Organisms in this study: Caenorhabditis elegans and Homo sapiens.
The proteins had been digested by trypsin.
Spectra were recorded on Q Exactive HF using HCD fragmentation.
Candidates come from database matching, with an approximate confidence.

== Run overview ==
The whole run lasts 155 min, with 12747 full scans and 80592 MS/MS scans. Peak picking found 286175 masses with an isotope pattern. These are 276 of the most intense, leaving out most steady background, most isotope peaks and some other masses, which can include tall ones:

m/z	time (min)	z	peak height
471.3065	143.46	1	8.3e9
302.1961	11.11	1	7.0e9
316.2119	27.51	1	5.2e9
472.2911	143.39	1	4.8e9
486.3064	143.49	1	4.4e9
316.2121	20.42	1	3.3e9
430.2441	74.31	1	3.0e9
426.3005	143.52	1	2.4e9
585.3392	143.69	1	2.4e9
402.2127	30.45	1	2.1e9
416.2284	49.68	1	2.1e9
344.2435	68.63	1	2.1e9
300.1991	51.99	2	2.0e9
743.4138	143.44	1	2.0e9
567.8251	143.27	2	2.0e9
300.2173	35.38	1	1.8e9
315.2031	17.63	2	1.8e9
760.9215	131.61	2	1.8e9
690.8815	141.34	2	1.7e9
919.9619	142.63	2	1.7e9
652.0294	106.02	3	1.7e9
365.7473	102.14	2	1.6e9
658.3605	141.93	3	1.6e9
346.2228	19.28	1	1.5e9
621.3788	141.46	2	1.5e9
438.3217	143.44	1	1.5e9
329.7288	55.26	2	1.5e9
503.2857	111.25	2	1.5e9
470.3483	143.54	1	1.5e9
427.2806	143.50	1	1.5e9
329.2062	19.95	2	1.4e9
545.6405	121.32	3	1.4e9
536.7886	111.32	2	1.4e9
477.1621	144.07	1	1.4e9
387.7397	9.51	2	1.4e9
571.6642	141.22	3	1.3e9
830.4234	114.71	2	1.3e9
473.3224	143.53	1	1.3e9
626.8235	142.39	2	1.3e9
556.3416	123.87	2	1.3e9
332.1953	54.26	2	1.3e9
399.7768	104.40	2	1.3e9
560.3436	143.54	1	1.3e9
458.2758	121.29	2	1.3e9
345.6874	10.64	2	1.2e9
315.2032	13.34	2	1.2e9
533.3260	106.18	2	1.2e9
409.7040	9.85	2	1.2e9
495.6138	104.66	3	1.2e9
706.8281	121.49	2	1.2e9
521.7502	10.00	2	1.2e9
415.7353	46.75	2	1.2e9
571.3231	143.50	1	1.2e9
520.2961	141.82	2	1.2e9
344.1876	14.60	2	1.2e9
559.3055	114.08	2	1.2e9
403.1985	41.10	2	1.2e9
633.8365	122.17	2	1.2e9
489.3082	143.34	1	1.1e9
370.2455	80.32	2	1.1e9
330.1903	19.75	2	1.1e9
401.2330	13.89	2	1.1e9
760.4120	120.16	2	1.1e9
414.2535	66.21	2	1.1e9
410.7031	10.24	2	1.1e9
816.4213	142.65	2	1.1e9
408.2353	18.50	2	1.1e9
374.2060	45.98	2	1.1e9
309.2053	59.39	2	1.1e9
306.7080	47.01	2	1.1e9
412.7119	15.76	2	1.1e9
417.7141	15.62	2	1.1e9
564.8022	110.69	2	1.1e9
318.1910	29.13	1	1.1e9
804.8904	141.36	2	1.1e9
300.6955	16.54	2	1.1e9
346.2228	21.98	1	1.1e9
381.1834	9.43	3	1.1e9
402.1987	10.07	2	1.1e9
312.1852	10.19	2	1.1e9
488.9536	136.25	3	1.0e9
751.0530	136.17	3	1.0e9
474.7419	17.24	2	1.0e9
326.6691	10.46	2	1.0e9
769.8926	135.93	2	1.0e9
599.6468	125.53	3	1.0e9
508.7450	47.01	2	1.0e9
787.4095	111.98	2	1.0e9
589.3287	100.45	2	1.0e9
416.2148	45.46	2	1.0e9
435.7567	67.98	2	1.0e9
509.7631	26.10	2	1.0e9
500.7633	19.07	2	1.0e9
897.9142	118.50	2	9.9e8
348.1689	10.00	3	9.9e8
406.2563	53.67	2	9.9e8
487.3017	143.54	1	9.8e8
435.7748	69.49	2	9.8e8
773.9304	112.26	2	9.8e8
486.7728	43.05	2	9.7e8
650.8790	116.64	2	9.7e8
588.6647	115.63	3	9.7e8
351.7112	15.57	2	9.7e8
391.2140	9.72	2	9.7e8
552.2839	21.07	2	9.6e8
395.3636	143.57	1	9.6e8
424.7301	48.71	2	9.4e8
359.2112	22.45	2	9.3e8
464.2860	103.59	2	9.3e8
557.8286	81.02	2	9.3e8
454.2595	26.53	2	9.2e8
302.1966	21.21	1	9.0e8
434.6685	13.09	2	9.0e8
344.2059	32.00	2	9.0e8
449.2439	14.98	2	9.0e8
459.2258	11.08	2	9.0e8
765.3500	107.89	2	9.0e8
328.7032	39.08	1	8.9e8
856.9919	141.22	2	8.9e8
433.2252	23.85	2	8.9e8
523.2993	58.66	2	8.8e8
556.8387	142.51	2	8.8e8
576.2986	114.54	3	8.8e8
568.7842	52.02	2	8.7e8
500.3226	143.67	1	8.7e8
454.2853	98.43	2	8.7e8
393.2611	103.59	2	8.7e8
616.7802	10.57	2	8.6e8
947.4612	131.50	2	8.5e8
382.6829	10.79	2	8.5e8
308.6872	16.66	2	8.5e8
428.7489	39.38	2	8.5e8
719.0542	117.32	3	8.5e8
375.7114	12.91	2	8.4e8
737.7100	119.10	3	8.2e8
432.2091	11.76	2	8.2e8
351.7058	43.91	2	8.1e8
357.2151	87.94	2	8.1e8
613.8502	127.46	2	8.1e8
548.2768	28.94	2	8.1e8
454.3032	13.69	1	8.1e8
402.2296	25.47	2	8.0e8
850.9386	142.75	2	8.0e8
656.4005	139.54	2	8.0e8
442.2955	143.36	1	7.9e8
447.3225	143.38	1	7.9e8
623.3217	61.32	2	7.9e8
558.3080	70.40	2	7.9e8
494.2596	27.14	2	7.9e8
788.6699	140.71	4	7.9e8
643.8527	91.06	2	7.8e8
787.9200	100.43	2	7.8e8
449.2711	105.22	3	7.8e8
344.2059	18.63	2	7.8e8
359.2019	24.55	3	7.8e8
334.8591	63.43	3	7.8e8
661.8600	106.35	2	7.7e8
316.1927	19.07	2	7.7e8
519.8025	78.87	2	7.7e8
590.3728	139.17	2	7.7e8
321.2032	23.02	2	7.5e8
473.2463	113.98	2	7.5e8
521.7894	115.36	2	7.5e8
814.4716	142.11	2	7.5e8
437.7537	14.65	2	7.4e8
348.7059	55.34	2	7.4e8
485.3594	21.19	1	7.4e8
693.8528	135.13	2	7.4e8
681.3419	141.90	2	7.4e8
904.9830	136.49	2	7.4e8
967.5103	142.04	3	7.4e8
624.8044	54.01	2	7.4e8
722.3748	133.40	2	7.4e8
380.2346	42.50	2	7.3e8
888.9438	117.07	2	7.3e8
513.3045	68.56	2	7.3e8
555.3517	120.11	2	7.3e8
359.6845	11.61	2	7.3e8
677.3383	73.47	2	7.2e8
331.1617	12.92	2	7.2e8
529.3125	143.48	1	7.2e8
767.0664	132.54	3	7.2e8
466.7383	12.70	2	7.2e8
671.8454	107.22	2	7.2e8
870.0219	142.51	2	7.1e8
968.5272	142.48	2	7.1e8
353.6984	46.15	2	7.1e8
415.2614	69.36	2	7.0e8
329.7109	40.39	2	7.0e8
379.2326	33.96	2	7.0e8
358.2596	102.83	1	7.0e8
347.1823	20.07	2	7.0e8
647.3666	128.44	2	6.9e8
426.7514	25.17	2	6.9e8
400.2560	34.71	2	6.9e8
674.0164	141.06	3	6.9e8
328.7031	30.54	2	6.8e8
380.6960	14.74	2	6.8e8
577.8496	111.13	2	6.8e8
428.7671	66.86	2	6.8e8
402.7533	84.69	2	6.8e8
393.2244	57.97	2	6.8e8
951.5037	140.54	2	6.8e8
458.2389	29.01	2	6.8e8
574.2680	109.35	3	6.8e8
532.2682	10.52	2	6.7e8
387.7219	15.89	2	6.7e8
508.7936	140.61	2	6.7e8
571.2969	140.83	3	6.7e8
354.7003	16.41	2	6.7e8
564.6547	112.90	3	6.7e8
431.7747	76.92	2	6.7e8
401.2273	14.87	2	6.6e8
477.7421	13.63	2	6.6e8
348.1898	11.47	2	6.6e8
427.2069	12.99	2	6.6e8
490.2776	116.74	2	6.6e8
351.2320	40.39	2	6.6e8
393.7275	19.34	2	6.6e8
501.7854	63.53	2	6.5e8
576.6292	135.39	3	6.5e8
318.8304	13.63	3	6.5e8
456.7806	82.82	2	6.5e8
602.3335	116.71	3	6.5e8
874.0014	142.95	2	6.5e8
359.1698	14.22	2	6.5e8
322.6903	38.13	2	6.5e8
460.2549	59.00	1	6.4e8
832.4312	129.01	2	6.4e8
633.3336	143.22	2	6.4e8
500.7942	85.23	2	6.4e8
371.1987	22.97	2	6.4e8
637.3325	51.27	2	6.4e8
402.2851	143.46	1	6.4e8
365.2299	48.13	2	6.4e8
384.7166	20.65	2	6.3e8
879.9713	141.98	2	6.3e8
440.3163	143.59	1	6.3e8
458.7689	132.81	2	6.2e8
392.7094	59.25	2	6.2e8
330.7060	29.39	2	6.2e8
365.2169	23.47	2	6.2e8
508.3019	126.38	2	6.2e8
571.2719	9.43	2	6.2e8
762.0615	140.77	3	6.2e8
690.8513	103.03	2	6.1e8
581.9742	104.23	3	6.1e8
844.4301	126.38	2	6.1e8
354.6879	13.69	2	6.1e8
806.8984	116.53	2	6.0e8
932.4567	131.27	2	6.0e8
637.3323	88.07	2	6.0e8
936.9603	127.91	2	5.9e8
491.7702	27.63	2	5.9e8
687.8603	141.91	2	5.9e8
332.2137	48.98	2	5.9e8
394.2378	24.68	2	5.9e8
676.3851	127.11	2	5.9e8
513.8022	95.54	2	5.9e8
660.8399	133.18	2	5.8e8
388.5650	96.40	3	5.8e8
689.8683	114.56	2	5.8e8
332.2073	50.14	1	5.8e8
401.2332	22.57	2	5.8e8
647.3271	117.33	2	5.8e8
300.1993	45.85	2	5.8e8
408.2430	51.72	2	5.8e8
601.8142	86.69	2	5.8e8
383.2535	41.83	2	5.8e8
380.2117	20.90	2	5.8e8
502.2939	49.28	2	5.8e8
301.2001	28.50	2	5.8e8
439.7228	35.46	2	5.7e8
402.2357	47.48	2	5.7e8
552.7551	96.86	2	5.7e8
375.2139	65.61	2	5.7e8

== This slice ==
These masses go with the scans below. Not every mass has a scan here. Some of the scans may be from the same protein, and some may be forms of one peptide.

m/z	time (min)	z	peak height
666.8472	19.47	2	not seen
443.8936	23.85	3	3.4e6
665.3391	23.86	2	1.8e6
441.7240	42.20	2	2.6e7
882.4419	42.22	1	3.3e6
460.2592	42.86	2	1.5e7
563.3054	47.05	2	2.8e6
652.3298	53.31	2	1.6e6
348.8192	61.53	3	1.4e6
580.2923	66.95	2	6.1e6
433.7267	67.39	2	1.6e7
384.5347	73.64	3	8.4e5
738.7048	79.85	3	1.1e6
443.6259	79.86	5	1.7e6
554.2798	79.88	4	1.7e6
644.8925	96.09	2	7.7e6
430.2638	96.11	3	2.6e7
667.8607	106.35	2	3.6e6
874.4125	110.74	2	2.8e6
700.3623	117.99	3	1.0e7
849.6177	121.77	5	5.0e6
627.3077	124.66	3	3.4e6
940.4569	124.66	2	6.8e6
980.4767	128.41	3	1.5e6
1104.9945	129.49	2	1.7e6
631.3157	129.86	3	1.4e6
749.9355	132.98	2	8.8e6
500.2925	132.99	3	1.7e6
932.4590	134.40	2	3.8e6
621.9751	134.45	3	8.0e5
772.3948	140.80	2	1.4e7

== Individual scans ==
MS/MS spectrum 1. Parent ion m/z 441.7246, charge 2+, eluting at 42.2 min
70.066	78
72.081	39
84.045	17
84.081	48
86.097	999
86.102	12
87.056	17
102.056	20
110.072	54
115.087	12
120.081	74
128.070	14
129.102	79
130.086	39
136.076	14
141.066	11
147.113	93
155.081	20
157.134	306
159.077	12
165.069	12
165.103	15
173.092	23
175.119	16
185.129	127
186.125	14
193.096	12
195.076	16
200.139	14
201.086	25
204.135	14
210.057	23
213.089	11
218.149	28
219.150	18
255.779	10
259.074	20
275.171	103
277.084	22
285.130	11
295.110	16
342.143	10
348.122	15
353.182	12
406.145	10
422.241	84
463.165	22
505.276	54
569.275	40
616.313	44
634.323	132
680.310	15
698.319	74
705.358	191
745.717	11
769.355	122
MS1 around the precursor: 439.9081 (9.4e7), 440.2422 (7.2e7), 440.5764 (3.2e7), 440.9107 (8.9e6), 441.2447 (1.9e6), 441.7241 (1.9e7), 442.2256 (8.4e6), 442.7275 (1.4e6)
Ions assigned:
mz,ion
84.045,imm E-H2O
84.081,imm K-NH3
86.097,imm L/I
102.056,imm E
120.081,imm F
129.102,y1-H2O
130.086,y1-NH3
147.113,y1
157.134,a2
173.092,internal-AE-CO
185.129,b2
200.139,y2-H2O
201.086,internal-AE
218.149,y2
259.074,internal-EM[+15.9949]-H2O
275.171,y3
277.084,internal-EM[+15.9949]
295.110,internal-M[+15.9949]F
348.122,internal-AEM[+15.9949]
422.241,y4
505.276,y5-CH4SO
569.275,y5
634.323,y6-CH4SO
680.310,y6-H2O
698.319,y6
705.358,y7-CH4SO
769.355,y7
Top candidate: LAEM[+15.9949]FGAK
Est. probability: 0.99
Source protein: Mitochondrial import receptor subunit TOM20 homolog (tomm-20, Q19766)

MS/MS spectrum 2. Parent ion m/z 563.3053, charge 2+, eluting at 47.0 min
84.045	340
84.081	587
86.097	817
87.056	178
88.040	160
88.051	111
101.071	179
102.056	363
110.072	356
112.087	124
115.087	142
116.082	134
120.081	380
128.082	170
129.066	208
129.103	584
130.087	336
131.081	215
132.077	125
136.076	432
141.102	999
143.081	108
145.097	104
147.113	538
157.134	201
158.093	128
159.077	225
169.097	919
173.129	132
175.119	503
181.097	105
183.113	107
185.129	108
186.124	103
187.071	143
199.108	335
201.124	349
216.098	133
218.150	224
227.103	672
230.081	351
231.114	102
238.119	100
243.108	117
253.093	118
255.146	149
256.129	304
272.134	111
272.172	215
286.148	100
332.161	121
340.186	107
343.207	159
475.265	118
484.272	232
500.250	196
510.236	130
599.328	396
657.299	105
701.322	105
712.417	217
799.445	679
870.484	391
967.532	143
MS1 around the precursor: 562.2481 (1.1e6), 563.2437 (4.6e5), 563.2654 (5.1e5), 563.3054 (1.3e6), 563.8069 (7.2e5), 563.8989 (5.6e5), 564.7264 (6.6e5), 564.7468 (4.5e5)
Ions assigned:
mz,ion
86.097,imm L/I
87.056,imm N
112.087,imm R-NH3
131.081,a2
158.093,y1-NH3
159.077,b2
175.119,y1
238.119,b3-H2O
255.146,y2-NH3
256.129,b3
272.172,y2
475.265,y9-H2O 2+
484.272,y9 2+
599.328,y5
712.417,y6
799.445,y7
870.484,y8
967.532,y9
Top candidate: SAPASLVNNPR
Est. probability: 0.99
Source protein: Monoglyceride lipase faah-4 (faah-4, Q9U217)

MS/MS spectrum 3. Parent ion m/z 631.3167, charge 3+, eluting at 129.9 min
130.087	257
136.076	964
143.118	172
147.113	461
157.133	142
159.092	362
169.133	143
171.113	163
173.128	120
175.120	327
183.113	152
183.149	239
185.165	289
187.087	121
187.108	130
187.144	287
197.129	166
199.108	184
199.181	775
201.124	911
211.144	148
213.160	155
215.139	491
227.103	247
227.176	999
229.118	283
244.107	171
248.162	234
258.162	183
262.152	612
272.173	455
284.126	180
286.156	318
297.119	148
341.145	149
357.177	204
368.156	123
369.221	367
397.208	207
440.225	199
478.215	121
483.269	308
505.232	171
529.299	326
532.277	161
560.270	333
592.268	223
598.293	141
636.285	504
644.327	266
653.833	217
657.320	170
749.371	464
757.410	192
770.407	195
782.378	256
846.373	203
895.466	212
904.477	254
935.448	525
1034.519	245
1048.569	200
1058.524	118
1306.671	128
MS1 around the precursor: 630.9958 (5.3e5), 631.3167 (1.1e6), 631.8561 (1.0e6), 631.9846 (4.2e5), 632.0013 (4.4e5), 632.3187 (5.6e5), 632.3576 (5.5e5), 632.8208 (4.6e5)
Ions assigned:
mz,ion
136.076,imm Y
175.120,y1
199.108,a2
227.103,b2
272.173,y2
284.126,b3
369.221,y3
397.208,b4
483.269,y4
532.277,a5
560.270,b5
598.293,y5
657.320,b6
770.407,b7
782.378,y7-CH4SO
846.373,y7
895.466,y8-CH4SO
1058.524,y9-CH4SO
Top candidate: PEGLYPIYITM[+15.9949]DNPPR
Est. probability: 0.99
Source protein: alpha-1,2-Mannosidase (mans-1, P90787)

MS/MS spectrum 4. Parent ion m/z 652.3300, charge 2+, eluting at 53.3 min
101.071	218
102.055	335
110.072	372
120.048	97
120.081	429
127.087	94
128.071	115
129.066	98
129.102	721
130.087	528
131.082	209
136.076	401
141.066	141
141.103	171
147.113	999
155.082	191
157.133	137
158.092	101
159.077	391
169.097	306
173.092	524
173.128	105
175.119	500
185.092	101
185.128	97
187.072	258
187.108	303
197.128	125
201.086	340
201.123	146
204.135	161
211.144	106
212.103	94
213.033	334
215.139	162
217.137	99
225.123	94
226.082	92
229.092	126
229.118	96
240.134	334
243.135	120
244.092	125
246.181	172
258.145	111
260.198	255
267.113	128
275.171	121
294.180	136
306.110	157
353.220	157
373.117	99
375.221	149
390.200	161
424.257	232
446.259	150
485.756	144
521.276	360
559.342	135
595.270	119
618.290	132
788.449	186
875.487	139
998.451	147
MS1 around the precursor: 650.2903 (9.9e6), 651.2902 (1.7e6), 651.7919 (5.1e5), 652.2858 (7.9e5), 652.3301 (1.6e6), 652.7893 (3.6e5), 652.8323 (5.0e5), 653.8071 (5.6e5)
Ions assigned:
mz,ion
101.071,imm Q
102.055,imm E
129.102,y1-H2O
130.087,y1-NH3
147.113,y1
173.092,a2
201.086,b2
260.198,y2
375.221,y3
446.259,y4
559.342,y5
788.449,y7
875.487,y8
Top candidate: AENNSTQLADLK
Est. probability: 0.99
Source protein: Structural maintenance of chromosomes protein 1 (him-1, O01789)

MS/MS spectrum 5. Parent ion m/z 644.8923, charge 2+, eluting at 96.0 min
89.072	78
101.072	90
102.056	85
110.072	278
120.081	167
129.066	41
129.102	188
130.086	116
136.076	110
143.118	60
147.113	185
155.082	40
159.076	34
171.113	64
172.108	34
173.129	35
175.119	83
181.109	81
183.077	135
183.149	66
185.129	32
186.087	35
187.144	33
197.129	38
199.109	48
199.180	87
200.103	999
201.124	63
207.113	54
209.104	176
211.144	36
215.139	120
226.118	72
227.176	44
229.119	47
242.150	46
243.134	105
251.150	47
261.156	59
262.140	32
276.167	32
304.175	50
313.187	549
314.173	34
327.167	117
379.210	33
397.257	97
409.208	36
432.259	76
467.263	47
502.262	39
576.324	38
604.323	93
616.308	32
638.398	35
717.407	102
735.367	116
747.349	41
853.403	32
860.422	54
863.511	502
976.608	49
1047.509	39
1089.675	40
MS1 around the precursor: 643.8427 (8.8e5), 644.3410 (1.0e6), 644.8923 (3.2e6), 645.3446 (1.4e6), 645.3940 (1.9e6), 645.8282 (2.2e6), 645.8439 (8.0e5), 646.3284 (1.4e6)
Ions assigned:
mz,ion
101.072,imm Q
110.072,imm H
129.102,y1-H2O
130.086,y1-NH3
147.113,y1
172.108,a2
183.077,b2-NH3
183.149,internal-IP-CO
199.180,internal-LI-CO
200.103,b2
211.144,internal-IP
226.118,internal-PQ
227.176,internal-LI
242.150,internal-QL
251.150,internal-HL
313.187,b3
379.210,internal-LQH
397.257,y3
432.259,y7 2+
467.263,internal-PQLQ
604.323,internal-PQLQH
638.398,y5
717.407,internal-PQLQHL
863.511,y7
1089.675,y9
Top candidate: AQLIPQLQHLK
Est. probability: 0.99
Source protein: T-complex protein 1 subunit alpha (cct-1, P41988)

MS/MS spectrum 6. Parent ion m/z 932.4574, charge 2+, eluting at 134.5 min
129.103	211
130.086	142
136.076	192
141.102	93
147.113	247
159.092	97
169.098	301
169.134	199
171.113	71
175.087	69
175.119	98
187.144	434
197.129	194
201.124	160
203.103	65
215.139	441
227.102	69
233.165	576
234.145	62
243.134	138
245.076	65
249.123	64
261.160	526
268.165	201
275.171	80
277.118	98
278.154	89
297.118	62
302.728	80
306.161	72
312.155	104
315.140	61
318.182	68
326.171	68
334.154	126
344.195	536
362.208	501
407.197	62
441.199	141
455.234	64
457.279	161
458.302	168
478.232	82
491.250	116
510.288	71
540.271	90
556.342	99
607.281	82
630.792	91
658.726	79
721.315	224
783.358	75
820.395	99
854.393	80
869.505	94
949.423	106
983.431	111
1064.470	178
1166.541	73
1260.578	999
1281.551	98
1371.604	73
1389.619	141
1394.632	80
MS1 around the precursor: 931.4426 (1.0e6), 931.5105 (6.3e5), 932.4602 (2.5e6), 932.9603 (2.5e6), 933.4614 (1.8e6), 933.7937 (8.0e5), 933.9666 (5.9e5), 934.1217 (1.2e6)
Ions assigned:
mz,ion
129.103,y1-H2O
130.086,y1-NH3
147.113,y1
169.134,internal-PV-CO
187.144,internal-IT-CO
197.129,internal-PV
215.139,internal-IT
227.102,internal-EP
233.165,a2
243.134,internal-LE
245.076,internal-DE
261.160,b2
278.154,y2
312.155,internal-PVD
326.171,internal-EPV
344.195,b3-H2O
362.208,b3
407.197,y3
441.199,internal-EPVD
457.279,b4-H2O
478.232,y4
540.271,internal-PVDEV
607.281,y5
630.792,y11 2+
721.315,y6
820.395,y7
949.423,y8
1064.470,y9
1260.578,y11
1371.604,y12-H2O
1389.619,y12
Top candidate: FITLEPVDEVNEAEMK
Est. probability: 0.99
Source protein: Phosphoethanolamine N-methyltransferase 1 (pmt-1, Q23552)

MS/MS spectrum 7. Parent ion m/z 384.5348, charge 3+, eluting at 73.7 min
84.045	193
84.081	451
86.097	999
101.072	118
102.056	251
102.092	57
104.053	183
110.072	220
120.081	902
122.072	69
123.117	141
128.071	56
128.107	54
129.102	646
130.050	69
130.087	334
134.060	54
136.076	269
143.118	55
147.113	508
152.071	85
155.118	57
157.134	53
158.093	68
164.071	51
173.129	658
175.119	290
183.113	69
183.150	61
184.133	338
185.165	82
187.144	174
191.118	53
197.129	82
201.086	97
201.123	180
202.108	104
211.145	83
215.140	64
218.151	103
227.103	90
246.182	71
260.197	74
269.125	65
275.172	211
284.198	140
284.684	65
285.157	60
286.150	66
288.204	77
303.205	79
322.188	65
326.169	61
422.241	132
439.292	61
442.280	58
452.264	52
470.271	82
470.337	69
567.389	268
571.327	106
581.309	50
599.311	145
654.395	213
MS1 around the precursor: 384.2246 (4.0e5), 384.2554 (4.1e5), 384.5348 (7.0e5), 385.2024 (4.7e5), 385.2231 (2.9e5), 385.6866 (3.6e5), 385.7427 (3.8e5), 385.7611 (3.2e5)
Compared with scan 1, this peptide measures about 269.15 Da heavier. Recurring here: that scan's y1, y2, y3 and y4.
Ions assigned:
mz,ion
84.045,imm E-H2O
84.081,imm K-NH3
86.097,imm L/I
102.056,a1
104.053,imm M
120.081,imm F
129.102,y1-H2O
130.087,y1-NH3
147.113,y1
191.118,b3-H2O 2+
201.086,internal-AE
201.123,y2-NH3
218.151,y2
269.125,b2-NH3
275.172,y3
286.150,b2
422.241,y4
442.280,a4
452.264,b4-H2O
470.271,b4
581.309,b5-H2O
599.311,b5
Top candidate: ERLAEMFGAK
Est. probability: 0.99
Source protein: Mitochondrial import receptor subunit TOM20 homolog (tomm-20, Q19766)

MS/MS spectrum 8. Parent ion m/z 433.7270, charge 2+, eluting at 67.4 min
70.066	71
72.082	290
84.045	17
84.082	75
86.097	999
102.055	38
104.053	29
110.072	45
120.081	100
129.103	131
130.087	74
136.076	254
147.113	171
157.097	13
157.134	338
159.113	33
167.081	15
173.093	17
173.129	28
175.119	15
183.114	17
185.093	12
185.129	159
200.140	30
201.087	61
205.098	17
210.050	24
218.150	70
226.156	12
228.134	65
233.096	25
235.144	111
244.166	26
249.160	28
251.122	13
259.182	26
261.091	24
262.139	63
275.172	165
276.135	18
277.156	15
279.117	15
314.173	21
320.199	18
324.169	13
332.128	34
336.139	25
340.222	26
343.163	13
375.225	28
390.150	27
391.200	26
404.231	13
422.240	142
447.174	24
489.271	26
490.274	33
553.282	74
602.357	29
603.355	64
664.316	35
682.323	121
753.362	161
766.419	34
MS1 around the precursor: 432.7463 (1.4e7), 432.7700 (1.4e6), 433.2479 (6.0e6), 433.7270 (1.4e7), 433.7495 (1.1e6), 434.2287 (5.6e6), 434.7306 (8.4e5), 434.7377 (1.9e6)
Against scan 1, the neutral mass is about 16.00 Da lighter. Shared peaks include that scan's b2, y1, y2, y3 and y4. Shifted by that mass: that scan's y5 to 553.282, y6 to 682.323, y7 to 753.362.
Ions assigned:
mz,ion
84.045,imm E-H2O
84.082,imm K-NH3
86.097,imm L/I
102.055,imm E
104.053,imm M
120.081,imm F
129.103,y1-H2O
130.087,y1-NH3
147.113,y1
157.134,a2
173.093,internal-AE-CO
185.129,b2
200.140,y2-H2O
201.087,internal-AE
205.098,internal-FG
218.150,y2
233.096,internal-EM-CO
251.122,internal-MF-CO
261.091,internal-EM
275.172,y3
276.135,internal-FGA
279.117,internal-MF
314.173,b3
332.128,internal-AEM
336.139,internal-MFG
404.231,y4-H2O
422.240,y4
553.282,y5
664.316,y6-H2O
682.323,y6
753.362,y7
Top candidate: LAEMFGAK
Est. probability: 0.99
Source protein: Mitochondrial import receptor subunit TOM20 homolog (tomm-20, Q19766)

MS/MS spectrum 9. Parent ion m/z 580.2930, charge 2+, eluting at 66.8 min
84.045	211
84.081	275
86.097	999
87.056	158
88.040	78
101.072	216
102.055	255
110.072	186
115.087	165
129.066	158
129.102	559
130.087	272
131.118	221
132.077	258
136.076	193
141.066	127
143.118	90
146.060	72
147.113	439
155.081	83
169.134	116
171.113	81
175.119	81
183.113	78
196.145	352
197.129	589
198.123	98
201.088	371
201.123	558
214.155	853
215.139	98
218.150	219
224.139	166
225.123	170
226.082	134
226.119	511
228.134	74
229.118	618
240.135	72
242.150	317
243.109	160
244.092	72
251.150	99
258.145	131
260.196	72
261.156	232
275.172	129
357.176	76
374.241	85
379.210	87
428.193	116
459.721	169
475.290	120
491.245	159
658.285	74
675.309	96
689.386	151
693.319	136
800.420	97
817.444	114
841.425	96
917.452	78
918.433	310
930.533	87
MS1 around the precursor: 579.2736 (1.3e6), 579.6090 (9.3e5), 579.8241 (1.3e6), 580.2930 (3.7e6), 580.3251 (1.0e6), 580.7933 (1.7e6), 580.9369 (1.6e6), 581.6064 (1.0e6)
Ions assigned:
mz,ion
84.045,imm Q-NH3
84.081,imm K-NH3
86.097,imm L/I
87.056,imm N
88.040,imm D
101.072,a1
129.102,y1-H2O
130.087,y1-NH3
147.113,y1
201.123,y2-NH3
214.155,a2
218.150,y2
224.139,b2-H2O
225.123,b2-NH3
242.150,b2
244.092,internal-DGA
258.145,y3-NH3
275.172,y3
459.721,y9 2+
918.433,y9
Top candidate: QLPNVMSDGAK
Est. probability: 0.90
Source protein: Phosphoethanolamine N-methyltransferase 1 (pmt-1, Q23552)
Further peaks fit a co-eluting peptide: VEIQDVTVQK (2+), giving b2 229.118, y3 374.241, y4 475.290, y6 689.386, y7 817.444

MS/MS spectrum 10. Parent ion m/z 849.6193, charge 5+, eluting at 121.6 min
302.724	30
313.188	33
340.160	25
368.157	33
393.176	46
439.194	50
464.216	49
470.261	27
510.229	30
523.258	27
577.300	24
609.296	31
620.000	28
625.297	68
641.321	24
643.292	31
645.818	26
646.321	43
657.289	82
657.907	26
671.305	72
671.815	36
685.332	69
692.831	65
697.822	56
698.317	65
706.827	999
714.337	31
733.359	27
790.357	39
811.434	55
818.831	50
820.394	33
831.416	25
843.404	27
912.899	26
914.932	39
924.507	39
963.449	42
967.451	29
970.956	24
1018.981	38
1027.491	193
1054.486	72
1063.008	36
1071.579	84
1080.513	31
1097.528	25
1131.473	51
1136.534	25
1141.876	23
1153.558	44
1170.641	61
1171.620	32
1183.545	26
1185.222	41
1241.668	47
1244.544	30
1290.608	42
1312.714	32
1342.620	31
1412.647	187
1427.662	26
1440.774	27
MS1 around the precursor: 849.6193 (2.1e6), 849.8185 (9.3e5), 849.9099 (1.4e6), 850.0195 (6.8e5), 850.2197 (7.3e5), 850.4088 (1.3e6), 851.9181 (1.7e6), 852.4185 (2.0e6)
Ions assigned:
mz,ion
313.188,internal-QAL
340.160,internal-PQN
393.176,b3
464.216,b4
577.300,b5
645.818,y13 2+
646.321,y7
685.332,y20 3+
714.337,y14 2+
733.359,y8
820.394,y9
914.932,y18 2+
967.451,y10
1018.981,y20-NH3 2+
1027.491,y20 2+
1054.486,y11
1063.008,y21 2+
1136.534,y12-NH3
1141.876,y32 3+
1153.558,y12
1290.608,y13
1427.662,y14
Top candidate: TYQALLEGEEERLNLTQEAPQNTSVHHVSFSSGGASAQR selected as M+2
Est. probability: 0.90
Source protein: Lamin-1 (lmn-1, Q21443)

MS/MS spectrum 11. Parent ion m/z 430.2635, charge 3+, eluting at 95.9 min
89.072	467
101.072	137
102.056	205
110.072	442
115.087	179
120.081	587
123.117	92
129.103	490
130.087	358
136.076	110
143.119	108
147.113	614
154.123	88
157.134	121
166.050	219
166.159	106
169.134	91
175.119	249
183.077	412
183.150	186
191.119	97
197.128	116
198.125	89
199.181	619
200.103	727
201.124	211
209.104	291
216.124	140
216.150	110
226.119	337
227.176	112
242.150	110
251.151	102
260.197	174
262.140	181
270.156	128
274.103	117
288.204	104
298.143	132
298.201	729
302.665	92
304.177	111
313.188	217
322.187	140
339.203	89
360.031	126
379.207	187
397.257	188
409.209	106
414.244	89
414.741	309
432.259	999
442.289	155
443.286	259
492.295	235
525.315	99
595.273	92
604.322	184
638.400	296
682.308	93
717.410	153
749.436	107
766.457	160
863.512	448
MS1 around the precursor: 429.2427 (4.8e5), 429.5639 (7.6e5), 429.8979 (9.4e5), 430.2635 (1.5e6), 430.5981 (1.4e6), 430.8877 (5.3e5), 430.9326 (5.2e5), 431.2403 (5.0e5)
Same neutral mass as scan 5, at another charge and at about the same time. Shared peaks include scan 5's b2, b3, y1, y3, y5, y7 and y7 2+.
Ions assigned:
mz,ion
101.072,imm Q
110.072,imm H
129.103,y1-H2O
130.087,y1-NH3
147.113,y1
183.077,b2-NH3
200.103,b2
260.197,y2
313.188,b3
339.203,internal-IPQ
379.207,internal-LQH
397.257,y3
432.259,y7 2+
492.295,internal-LQHL
525.315,y4
604.322,internal-PQLQH
638.400,y5
717.410,internal-PQLQHL
749.436,y6-NH3
766.457,y6
863.512,y7
Top candidate: AQLIPQLQHLK
Est. probability: 0.99
Source protein: T-complex protein 1 subunit alpha (cct-1, P41988)

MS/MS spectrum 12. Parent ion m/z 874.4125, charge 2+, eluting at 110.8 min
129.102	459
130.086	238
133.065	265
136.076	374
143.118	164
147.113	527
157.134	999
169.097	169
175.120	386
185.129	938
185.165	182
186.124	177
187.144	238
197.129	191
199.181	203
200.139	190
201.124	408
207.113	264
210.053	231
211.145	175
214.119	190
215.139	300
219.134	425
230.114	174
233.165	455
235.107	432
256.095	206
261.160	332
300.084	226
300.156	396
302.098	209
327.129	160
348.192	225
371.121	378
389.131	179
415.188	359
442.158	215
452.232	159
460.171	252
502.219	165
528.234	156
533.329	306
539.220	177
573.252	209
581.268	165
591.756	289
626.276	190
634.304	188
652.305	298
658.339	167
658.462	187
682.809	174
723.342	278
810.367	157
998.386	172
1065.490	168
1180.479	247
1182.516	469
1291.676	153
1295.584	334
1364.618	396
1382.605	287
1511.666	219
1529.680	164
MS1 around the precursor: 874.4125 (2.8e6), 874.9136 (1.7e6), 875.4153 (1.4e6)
Ions assigned:
mz,ion
157.134,a2
185.129,b2
201.124,y2-H2O
214.119,internal-AAA
219.134,y2
230.114,internal-SAA
300.156,b3
302.098,internal-ADD
348.192,y3-H2O
389.131,internal-ADDS
415.188,b4
502.219,b5
573.252,b6
591.756,b12 2+
626.276,b7-H2O
682.809,b14-H2O 2+
1182.516,b12
1295.584,b13
1364.618,b14-H2O
1382.605,b14
1511.666,b15-H2O
1529.680,b15
Top candidate: LADDSAAAESHNISFLS
Est. probability: 0.99
Source protein: Probable coatomer subunit beta' (copb-2, Q20168)

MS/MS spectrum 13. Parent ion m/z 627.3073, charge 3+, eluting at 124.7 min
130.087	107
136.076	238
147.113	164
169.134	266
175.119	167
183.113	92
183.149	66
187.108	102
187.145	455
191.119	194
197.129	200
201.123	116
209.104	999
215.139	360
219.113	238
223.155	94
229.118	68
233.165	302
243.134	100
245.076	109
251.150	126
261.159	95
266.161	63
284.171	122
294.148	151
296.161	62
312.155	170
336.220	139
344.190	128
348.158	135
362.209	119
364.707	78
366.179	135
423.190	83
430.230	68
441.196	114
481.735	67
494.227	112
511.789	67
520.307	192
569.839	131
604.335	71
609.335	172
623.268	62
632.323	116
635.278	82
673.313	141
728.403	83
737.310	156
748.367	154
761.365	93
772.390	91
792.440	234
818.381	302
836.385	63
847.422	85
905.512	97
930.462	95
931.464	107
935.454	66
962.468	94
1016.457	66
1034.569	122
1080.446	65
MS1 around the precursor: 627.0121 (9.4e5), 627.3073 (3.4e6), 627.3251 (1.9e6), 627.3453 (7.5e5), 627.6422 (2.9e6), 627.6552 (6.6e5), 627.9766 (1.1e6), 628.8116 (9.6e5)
Against scan 6, the neutral mass is about 16.00 Da heavier. The peaks in common include scan 6's b2, b3 and y1. Shifted by that mass: scan 6's y2 to 294.148, y3 to 423.190, y4 to 494.227, y5 to 623.268, y6 to 737.310.
Ions assigned:
mz,ion
130.087,y1-NH3
147.113,y1
233.165,a2
261.159,b2
294.148,y2
362.209,b3
423.190,y3
430.230,y4-CH4SO
494.227,y4
604.335,b5
623.268,y5
673.313,y6-CH4SO
737.310,y6
818.381,y7-H2O
836.385,y7
1016.457,y9-CH4SO
1080.446,y9
Top candidate: FITLEPVDEVNEAEM[+15.9949]K
Est. probability: 0.99
Source protein: Phosphoethanolamine N-methyltransferase 1 (pmt-1, Q23552)

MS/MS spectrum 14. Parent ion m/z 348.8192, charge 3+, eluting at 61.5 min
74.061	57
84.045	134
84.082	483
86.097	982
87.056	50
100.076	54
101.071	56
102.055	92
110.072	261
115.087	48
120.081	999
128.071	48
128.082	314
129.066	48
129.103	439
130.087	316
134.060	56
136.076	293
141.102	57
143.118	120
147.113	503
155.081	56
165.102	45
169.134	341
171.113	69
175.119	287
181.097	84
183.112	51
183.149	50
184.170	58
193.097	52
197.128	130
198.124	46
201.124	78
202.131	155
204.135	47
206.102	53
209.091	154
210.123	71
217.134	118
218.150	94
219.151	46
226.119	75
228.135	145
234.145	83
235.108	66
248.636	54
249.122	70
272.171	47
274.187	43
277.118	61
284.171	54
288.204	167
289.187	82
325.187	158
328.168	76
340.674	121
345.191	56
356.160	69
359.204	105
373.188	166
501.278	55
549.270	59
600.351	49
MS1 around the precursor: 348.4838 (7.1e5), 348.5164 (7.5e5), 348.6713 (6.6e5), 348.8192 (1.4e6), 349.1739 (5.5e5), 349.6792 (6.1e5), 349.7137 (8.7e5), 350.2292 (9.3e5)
Ions assigned: none
Top candidate: not identified

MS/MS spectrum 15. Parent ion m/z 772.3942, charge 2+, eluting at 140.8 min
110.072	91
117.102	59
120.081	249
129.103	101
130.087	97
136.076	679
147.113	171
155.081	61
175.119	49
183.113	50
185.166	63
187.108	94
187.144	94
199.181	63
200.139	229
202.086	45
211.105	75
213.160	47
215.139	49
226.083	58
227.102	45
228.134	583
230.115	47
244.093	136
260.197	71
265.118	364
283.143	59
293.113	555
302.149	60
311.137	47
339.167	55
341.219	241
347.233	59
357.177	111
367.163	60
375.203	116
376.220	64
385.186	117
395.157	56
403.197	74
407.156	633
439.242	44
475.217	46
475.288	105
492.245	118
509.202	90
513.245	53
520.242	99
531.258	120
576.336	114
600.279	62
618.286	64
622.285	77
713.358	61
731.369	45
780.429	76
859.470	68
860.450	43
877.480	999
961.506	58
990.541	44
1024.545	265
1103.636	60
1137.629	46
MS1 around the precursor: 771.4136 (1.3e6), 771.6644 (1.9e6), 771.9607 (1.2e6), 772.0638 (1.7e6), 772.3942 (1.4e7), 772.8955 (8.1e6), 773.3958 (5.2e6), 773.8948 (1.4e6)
Ions assigned:
mz,ion
120.081,imm F
129.103,y1-H2O
130.087,y1-NH3
136.076,imm Y
147.113,y1
155.081,internal-PG
200.139,internal-NL-CO
226.083,internal-EN-H2O
228.134,internal-NL
230.115,internal-TQ
244.093,internal-EN
260.197,y2
265.118,a2
293.113,b2
302.149,internal-FPG
339.167,internal-ENL-H2O
347.233,y3
357.177,internal-ENL
375.203,internal-NLF
403.197,internal-PGFT
407.156,b3
439.242,y8 2+
475.288,y4
492.245,a4
520.242,b4
531.258,internal-PGFTQ
576.336,y5
618.286,internal-PGFTQS
780.429,y7
859.470,y8-H2O
860.450,y8-NH3
877.480,y8
1024.545,y9
1137.629,y10
Top candidate: YENLFPGFTQSLK
Est. probability: 0.99
Source protein: Probable coatomer subunit beta' (copb-2, Q20168)

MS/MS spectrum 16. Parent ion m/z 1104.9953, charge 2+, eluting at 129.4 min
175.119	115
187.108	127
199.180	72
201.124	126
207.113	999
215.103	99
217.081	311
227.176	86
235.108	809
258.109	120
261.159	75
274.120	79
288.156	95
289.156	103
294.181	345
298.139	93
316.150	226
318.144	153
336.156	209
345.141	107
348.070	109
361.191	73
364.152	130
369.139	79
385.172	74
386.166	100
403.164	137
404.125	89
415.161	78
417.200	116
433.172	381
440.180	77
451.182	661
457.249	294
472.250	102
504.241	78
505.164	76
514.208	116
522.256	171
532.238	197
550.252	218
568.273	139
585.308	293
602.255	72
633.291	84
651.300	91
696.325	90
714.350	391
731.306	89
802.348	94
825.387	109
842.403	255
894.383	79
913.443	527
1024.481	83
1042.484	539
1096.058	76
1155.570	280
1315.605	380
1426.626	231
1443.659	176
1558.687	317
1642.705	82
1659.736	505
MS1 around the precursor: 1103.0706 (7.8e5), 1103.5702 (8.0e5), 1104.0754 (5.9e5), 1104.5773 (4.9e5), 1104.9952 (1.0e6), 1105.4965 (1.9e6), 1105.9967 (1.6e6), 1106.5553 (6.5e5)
Ions assigned:
mz,ion
187.108,internal-DV-CO
201.124,internal-VT
207.113,a2
215.103,internal-DV
217.081,internal-TD
235.108,b2
258.109,internal-QE
294.181,y2
298.139,internal-TDV-H2O
316.150,internal-TDV
318.144,b3-H2O
336.156,b3
345.141,internal-TDQ
364.152,internal-FTD
386.166,internal-QEQ
403.164,internal-C[+57.0215]IE
404.125,internal-DQC[+57.0215]
417.200,internal-TDVT
433.172,b4-H2O
451.182,b4
457.249,y3
522.256,a5
532.238,b5-H2O
550.252,b5
568.273,y4-NH3
585.308,y4
633.291,b6-H2O
651.300,b6
714.350,y5
825.387,y6-NH3
842.403,y6
894.383,b8
913.443,y7
1024.481,y8-H2O
1042.484,y8
1155.570,y9
1315.605,y10
1426.626,y11-NH3
1443.659,y11
1558.687,y12
1642.705,y13-NH3
1659.736,y13
Top candidate: SFTDVTDQC[+57.0215]IEAQEQYFK
Est. probability: 0.99
Source protein: Phosphoethanolamine N-methyltransferase 1 (pmt-1, Q23552)

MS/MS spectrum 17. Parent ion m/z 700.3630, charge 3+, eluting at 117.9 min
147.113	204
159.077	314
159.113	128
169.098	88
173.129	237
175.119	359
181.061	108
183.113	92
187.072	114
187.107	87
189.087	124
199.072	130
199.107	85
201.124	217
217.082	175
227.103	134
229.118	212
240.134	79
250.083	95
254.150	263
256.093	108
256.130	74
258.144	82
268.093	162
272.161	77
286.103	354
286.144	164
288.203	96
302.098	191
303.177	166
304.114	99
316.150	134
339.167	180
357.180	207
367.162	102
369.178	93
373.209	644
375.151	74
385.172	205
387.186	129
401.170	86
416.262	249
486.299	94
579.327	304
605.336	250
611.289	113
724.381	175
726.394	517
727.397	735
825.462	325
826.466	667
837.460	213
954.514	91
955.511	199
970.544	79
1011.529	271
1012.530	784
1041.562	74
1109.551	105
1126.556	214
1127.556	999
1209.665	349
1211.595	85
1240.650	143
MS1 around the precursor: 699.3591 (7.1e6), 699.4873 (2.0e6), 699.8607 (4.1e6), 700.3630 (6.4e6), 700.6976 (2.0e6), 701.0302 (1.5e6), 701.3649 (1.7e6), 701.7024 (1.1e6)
Ions assigned:
mz,ion
147.113,y1
187.107,y3 2+
189.087,a2
199.072,b2-H2O
217.082,b2
240.134,internal-PAA
254.150,internal-LGT-H2O
258.144,y2-H2O
272.161,internal-LGT
286.103,b3-H2O
304.114,b3
373.209,y3
375.151,internal-GTDT
385.172,b4-H2O
387.186,internal-LGTD
605.336,y11 2+
970.544,y8
1209.665,y11
Top candidate: ESSVLGTDTPAAAYHIIPEK
Est. probability: 0.90
Source protein: PSP proline-rich domain-containing protein (sftb-2, O16997)

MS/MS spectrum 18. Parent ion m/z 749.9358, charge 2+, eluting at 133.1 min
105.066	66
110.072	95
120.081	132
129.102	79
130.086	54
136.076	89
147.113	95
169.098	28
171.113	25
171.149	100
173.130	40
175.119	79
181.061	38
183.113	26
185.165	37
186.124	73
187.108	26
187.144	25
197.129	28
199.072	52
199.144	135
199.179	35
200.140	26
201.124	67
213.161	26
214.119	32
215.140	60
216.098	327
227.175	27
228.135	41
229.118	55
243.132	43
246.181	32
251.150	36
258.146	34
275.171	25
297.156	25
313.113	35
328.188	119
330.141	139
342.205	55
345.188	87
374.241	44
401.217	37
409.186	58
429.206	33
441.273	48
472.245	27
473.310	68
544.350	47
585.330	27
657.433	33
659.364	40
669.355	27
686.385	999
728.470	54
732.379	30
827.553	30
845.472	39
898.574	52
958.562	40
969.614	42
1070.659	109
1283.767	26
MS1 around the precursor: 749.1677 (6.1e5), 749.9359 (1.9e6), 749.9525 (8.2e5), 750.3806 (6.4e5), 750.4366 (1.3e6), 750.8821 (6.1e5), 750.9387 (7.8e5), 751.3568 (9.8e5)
Ions assigned:
mz,ion
129.102,y1-H2O
130.086,y1-NH3
147.113,y1
199.072,b2-NH3
216.098,b2
246.181,y2
313.113,b3-NH3
330.141,b3
401.217,a4
429.206,b4
441.273,y9-NH3 2+
473.310,y4
544.350,y5
657.433,y6
728.470,y7
898.574,y9
969.614,y10
1070.659,y11
1283.767,y13
Top candidate: SQNVTAAVAIANIVK
Est. probability: 0.99
Source protein: T-complex protein 1 subunit alpha (cct-1, P41988)

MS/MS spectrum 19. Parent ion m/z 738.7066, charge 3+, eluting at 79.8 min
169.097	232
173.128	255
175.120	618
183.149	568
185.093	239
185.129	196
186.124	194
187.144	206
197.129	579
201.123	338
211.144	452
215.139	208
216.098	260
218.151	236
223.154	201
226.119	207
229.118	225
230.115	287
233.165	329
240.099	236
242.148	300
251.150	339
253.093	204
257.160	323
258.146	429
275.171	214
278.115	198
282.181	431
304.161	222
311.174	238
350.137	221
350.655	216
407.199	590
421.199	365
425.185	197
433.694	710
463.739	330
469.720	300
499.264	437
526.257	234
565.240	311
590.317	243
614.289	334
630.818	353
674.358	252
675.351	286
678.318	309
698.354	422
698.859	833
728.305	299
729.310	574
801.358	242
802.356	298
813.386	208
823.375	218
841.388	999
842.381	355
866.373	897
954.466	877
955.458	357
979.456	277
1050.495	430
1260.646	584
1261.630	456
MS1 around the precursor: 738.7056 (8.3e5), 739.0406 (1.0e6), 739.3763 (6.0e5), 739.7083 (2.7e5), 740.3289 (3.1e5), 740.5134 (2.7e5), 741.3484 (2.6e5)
Ions assigned:
mz,ion
183.149,a2
185.093,internal-PS
185.129,internal-IA
211.144,b2
223.154,internal-IH-CO
251.150,internal-IH
253.093,internal-HD
257.160,y2-H2O
258.146,y2-NH3
275.171,y2
278.115,internal-NY
282.181,internal-PIA
421.199,b7 2+
433.694,y7 2+
499.264,y4
526.257,b9 2+
614.289,y5
630.818,y11 2+
678.318,b6
729.310,y6
813.386,a7
823.375,b7-H2O
841.388,b7
866.373,y7
954.466,b8
979.456,y8
1050.495,y9
1260.646,y11
Top candidate: LPSEHNYIPIAIHDDSHQK
Est. probability: 0.99
Source protein: ZM domain-containing protein (hpo-34, Q6A2D2)

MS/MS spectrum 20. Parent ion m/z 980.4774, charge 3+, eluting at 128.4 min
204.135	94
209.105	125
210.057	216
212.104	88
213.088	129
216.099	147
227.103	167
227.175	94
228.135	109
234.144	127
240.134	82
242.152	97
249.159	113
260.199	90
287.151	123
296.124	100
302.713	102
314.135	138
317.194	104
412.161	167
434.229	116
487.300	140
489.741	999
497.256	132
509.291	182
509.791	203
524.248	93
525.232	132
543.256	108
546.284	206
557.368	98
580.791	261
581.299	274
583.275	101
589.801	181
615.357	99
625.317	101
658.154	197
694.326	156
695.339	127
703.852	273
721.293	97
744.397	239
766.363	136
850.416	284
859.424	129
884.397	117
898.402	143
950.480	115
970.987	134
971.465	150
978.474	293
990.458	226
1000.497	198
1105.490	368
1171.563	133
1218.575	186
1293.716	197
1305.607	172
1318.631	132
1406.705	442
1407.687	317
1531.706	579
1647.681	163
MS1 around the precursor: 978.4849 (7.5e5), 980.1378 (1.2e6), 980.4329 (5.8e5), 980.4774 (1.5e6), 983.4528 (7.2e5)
Ions assigned:
mz,ion
209.105,b2
213.088,internal-DP
227.103,internal-PE
228.135,internal-VQ
242.152,internal-QI
296.124,internal-PES-H2O
314.135,internal-PES
317.194,y3
487.300,y5
489.741,b9 2+
546.284,b10 2+
580.791,b11-H2O 2+
589.801,b11 2+
615.357,y6
694.326,b6
695.339,b13-NH3 2+
703.852,b13 2+
744.397,y7
766.363,y14 2+
850.416,b8
859.424,y8
950.480,a9
971.465,y18-H2O 2+
978.474,b9
990.458,y9
1105.490,y10
1218.575,y11
1305.607,y12
1406.705,b13
1531.706,y14
Top candidate: HAVRDDGVQISLDPESIDMDEQGLAAR selected as M+2
Est. probability: 0.99
Source protein: PSP proline-rich domain-containing protein (sftb-2, O16997)

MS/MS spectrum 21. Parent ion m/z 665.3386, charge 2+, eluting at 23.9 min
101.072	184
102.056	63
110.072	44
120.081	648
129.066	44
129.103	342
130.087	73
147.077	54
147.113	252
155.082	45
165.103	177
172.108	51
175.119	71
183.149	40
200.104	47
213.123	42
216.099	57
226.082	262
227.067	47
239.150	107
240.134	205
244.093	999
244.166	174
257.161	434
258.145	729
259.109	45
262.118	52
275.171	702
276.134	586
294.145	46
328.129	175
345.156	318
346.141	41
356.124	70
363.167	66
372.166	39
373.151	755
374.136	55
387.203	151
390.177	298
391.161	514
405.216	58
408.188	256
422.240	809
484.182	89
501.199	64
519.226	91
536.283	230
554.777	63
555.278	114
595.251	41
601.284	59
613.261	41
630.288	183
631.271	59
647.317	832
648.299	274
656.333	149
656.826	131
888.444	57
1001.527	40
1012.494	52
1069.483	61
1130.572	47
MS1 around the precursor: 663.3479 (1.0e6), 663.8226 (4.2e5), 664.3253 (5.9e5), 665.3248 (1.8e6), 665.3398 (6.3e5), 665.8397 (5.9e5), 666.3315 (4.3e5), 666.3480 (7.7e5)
Ions assigned:
mz,ion
101.072,a1
102.056,imm E
129.103,y1-H2O
130.087,y1-NH3
147.113,y1
172.108,a2
200.104,b2
244.166,y2
656.333,precursor-H2O 2+
656.826,precursor-NH3 2+
888.444,y7
1001.527,y8
1069.483,b9-NH3
1130.572,y9
Top candidate: QAEIETREEPK
Est. probability: 0.90
Source protein: PSP proline-rich domain-containing protein (sftb-2, O16997)

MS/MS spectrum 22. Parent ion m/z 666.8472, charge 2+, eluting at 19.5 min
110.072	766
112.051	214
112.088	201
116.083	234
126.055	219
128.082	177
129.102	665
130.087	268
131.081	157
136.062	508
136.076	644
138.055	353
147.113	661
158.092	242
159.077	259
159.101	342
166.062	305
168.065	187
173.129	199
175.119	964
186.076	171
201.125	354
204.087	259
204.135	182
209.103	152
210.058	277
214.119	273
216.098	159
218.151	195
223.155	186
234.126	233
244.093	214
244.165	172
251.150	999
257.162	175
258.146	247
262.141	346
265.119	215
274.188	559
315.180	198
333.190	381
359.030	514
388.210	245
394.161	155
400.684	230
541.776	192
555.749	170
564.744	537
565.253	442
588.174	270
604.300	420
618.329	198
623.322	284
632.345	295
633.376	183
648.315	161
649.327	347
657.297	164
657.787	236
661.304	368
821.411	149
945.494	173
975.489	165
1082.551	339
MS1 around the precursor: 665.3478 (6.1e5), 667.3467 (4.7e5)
Ions assigned:
mz,ion
110.072,imm H
129.102,y1-H2O
130.087,y1-NH3
147.113,y1
223.155,a2
251.150,b2
262.141,y2
388.210,b3
541.776,y9 2+
821.411,b7
945.494,y8
1082.551,y9
Top candidate: LHHAFTNHIDK
Est. probability: 0.98
Source protein: Omega-3 fatty acid desaturase fat-1 (fat-1, Q9NEQ0)

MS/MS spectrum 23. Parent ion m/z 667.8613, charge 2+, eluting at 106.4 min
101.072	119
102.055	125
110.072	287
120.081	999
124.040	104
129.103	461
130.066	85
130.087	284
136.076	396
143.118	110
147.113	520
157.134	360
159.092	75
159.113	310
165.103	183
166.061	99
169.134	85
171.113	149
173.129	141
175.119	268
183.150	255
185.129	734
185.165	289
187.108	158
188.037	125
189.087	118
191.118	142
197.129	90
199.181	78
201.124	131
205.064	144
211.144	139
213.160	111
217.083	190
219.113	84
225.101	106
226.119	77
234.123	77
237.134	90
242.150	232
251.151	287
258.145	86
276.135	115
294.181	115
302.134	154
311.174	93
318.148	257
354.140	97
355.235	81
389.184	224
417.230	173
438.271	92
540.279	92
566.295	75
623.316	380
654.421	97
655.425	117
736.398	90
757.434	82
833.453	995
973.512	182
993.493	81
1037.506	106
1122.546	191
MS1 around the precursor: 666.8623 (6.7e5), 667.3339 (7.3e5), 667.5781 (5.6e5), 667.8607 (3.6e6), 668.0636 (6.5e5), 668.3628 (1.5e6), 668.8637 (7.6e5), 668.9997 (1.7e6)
Ions assigned:
mz,ion
120.081,imm F
129.103,y1-H2O
130.087,y1-NH3
147.113,y1
157.134,a2
185.129,b2
242.150,internal-ALG
258.145,internal-IGS
294.181,y2
318.148,internal-LGM[+15.9949]
355.235,b4
389.184,internal-ALGM[+15.9949]
417.230,y8 2+
438.271,b5-CH4SO
540.279,internal-PIGSNA
566.295,y5
623.316,y6
736.398,y7
833.453,y8
973.512,y10-CH4SO
1037.506,y10
Top candidate: IALGM[+15.9949]PIGSNAFK
Est. probability: 0.99
Source protein: PSP proline-rich domain-containing protein (sftb-2, O16997)

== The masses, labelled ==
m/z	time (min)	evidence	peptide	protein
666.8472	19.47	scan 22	LHHAFTNHIDK	fat-1
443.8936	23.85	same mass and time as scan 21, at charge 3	QAEIETREEPK	sftb-2
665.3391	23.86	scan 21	QAEIETREEPK	sftb-2
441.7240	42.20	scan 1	LAEM[+15.9949]FGAK	tomm-20
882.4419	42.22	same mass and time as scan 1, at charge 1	LAEM[+15.9949]FGAK	tomm-20
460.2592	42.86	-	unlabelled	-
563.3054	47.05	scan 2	SAPASLVNNPR	faah-4
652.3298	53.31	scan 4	AENNSTQLADLK	him-1
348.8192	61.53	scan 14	unlabelled	-
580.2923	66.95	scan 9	QLPNVMSDGAK	pmt-1
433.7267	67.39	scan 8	LAEMFGAK	tomm-20
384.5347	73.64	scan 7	ERLAEMFGAK	tomm-20
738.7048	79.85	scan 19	LPSEHNYIPIAIHDDSHQK	hpo-34
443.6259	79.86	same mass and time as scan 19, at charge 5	LPSEHNYIPIAIHDDSHQK	hpo-34
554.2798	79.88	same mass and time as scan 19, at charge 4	LPSEHNYIPIAIHDDSHQK	hpo-34
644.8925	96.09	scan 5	AQLIPQLQHLK	cct-1
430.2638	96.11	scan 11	AQLIPQLQHLK	cct-1
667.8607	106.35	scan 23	IALGM[+15.9949]PIGSNAFK	sftb-2
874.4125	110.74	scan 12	LADDSAAAESHNISFLS	copb-2
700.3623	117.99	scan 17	ESSVLGTDTPAAAYHIIPEK	sftb-2
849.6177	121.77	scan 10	TYQALLEGEEERLNLTQEAPQNTSVHHVSFSSGGASAQR selected as M+2	lmn-1
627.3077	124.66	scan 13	FITLEPVDEVNEAEM[+15.9949]K	pmt-1
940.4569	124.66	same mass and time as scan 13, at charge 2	FITLEPVDEVNEAEM[+15.9949]K	pmt-1
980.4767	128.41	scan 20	HAVRDDGVQISLDPESIDMDEQGLAAR selected as M+2	sftb-2
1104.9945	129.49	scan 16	SFTDVTDQC[+57.0215]IEAQEQYFK	pmt-1
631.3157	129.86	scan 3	PEGLYPIYITM[+15.9949]DNPPR	mans-1
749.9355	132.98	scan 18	SQNVTAAVAIANIVK	cct-1
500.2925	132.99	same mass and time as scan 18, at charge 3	SQNVTAAVAIANIVK	cct-1
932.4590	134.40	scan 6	FITLEPVDEVNEAEMK	pmt-1
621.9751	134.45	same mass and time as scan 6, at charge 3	FITLEPVDEVNEAEMK	pmt-1
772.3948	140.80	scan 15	YENLFPGFTQSLK	copb-2

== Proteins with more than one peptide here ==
- Scans 1, 7 and 8: 2 peptides of Mitochondrial import receptor subunit TOM20 homolog (tomm-20, Q19766). These scans cover residues 145-154 of its 188 residues.
- Scans 5, 11 and 18: 2 peptides of T-complex protein 1 subunit alpha (cct-1, P41988). These scans cover residues 23-37 and 477-487 of its 549 residues.
- Scans 6, 9, 13 and 16: 3 peptides of Phosphoethanolamine N-methyltransferase 1 (pmt-1, Q23552). These scans cover residues 398-424 and 436-453 of its 475 residues.
- Scans 12 and 15: 2 peptides of Probable coatomer subunit beta' (copb-2, Q20168). These scans cover residues 714-730 and 797-809 of its 1000 residues.
- Scans 17, 20, 21 and 23: 4 peptides of PSP proline-rich domain-containing protein (sftb-2, O16997). These scans cover residues 47-57, 313-325, 471-490 and 512-538 of its 602 residues.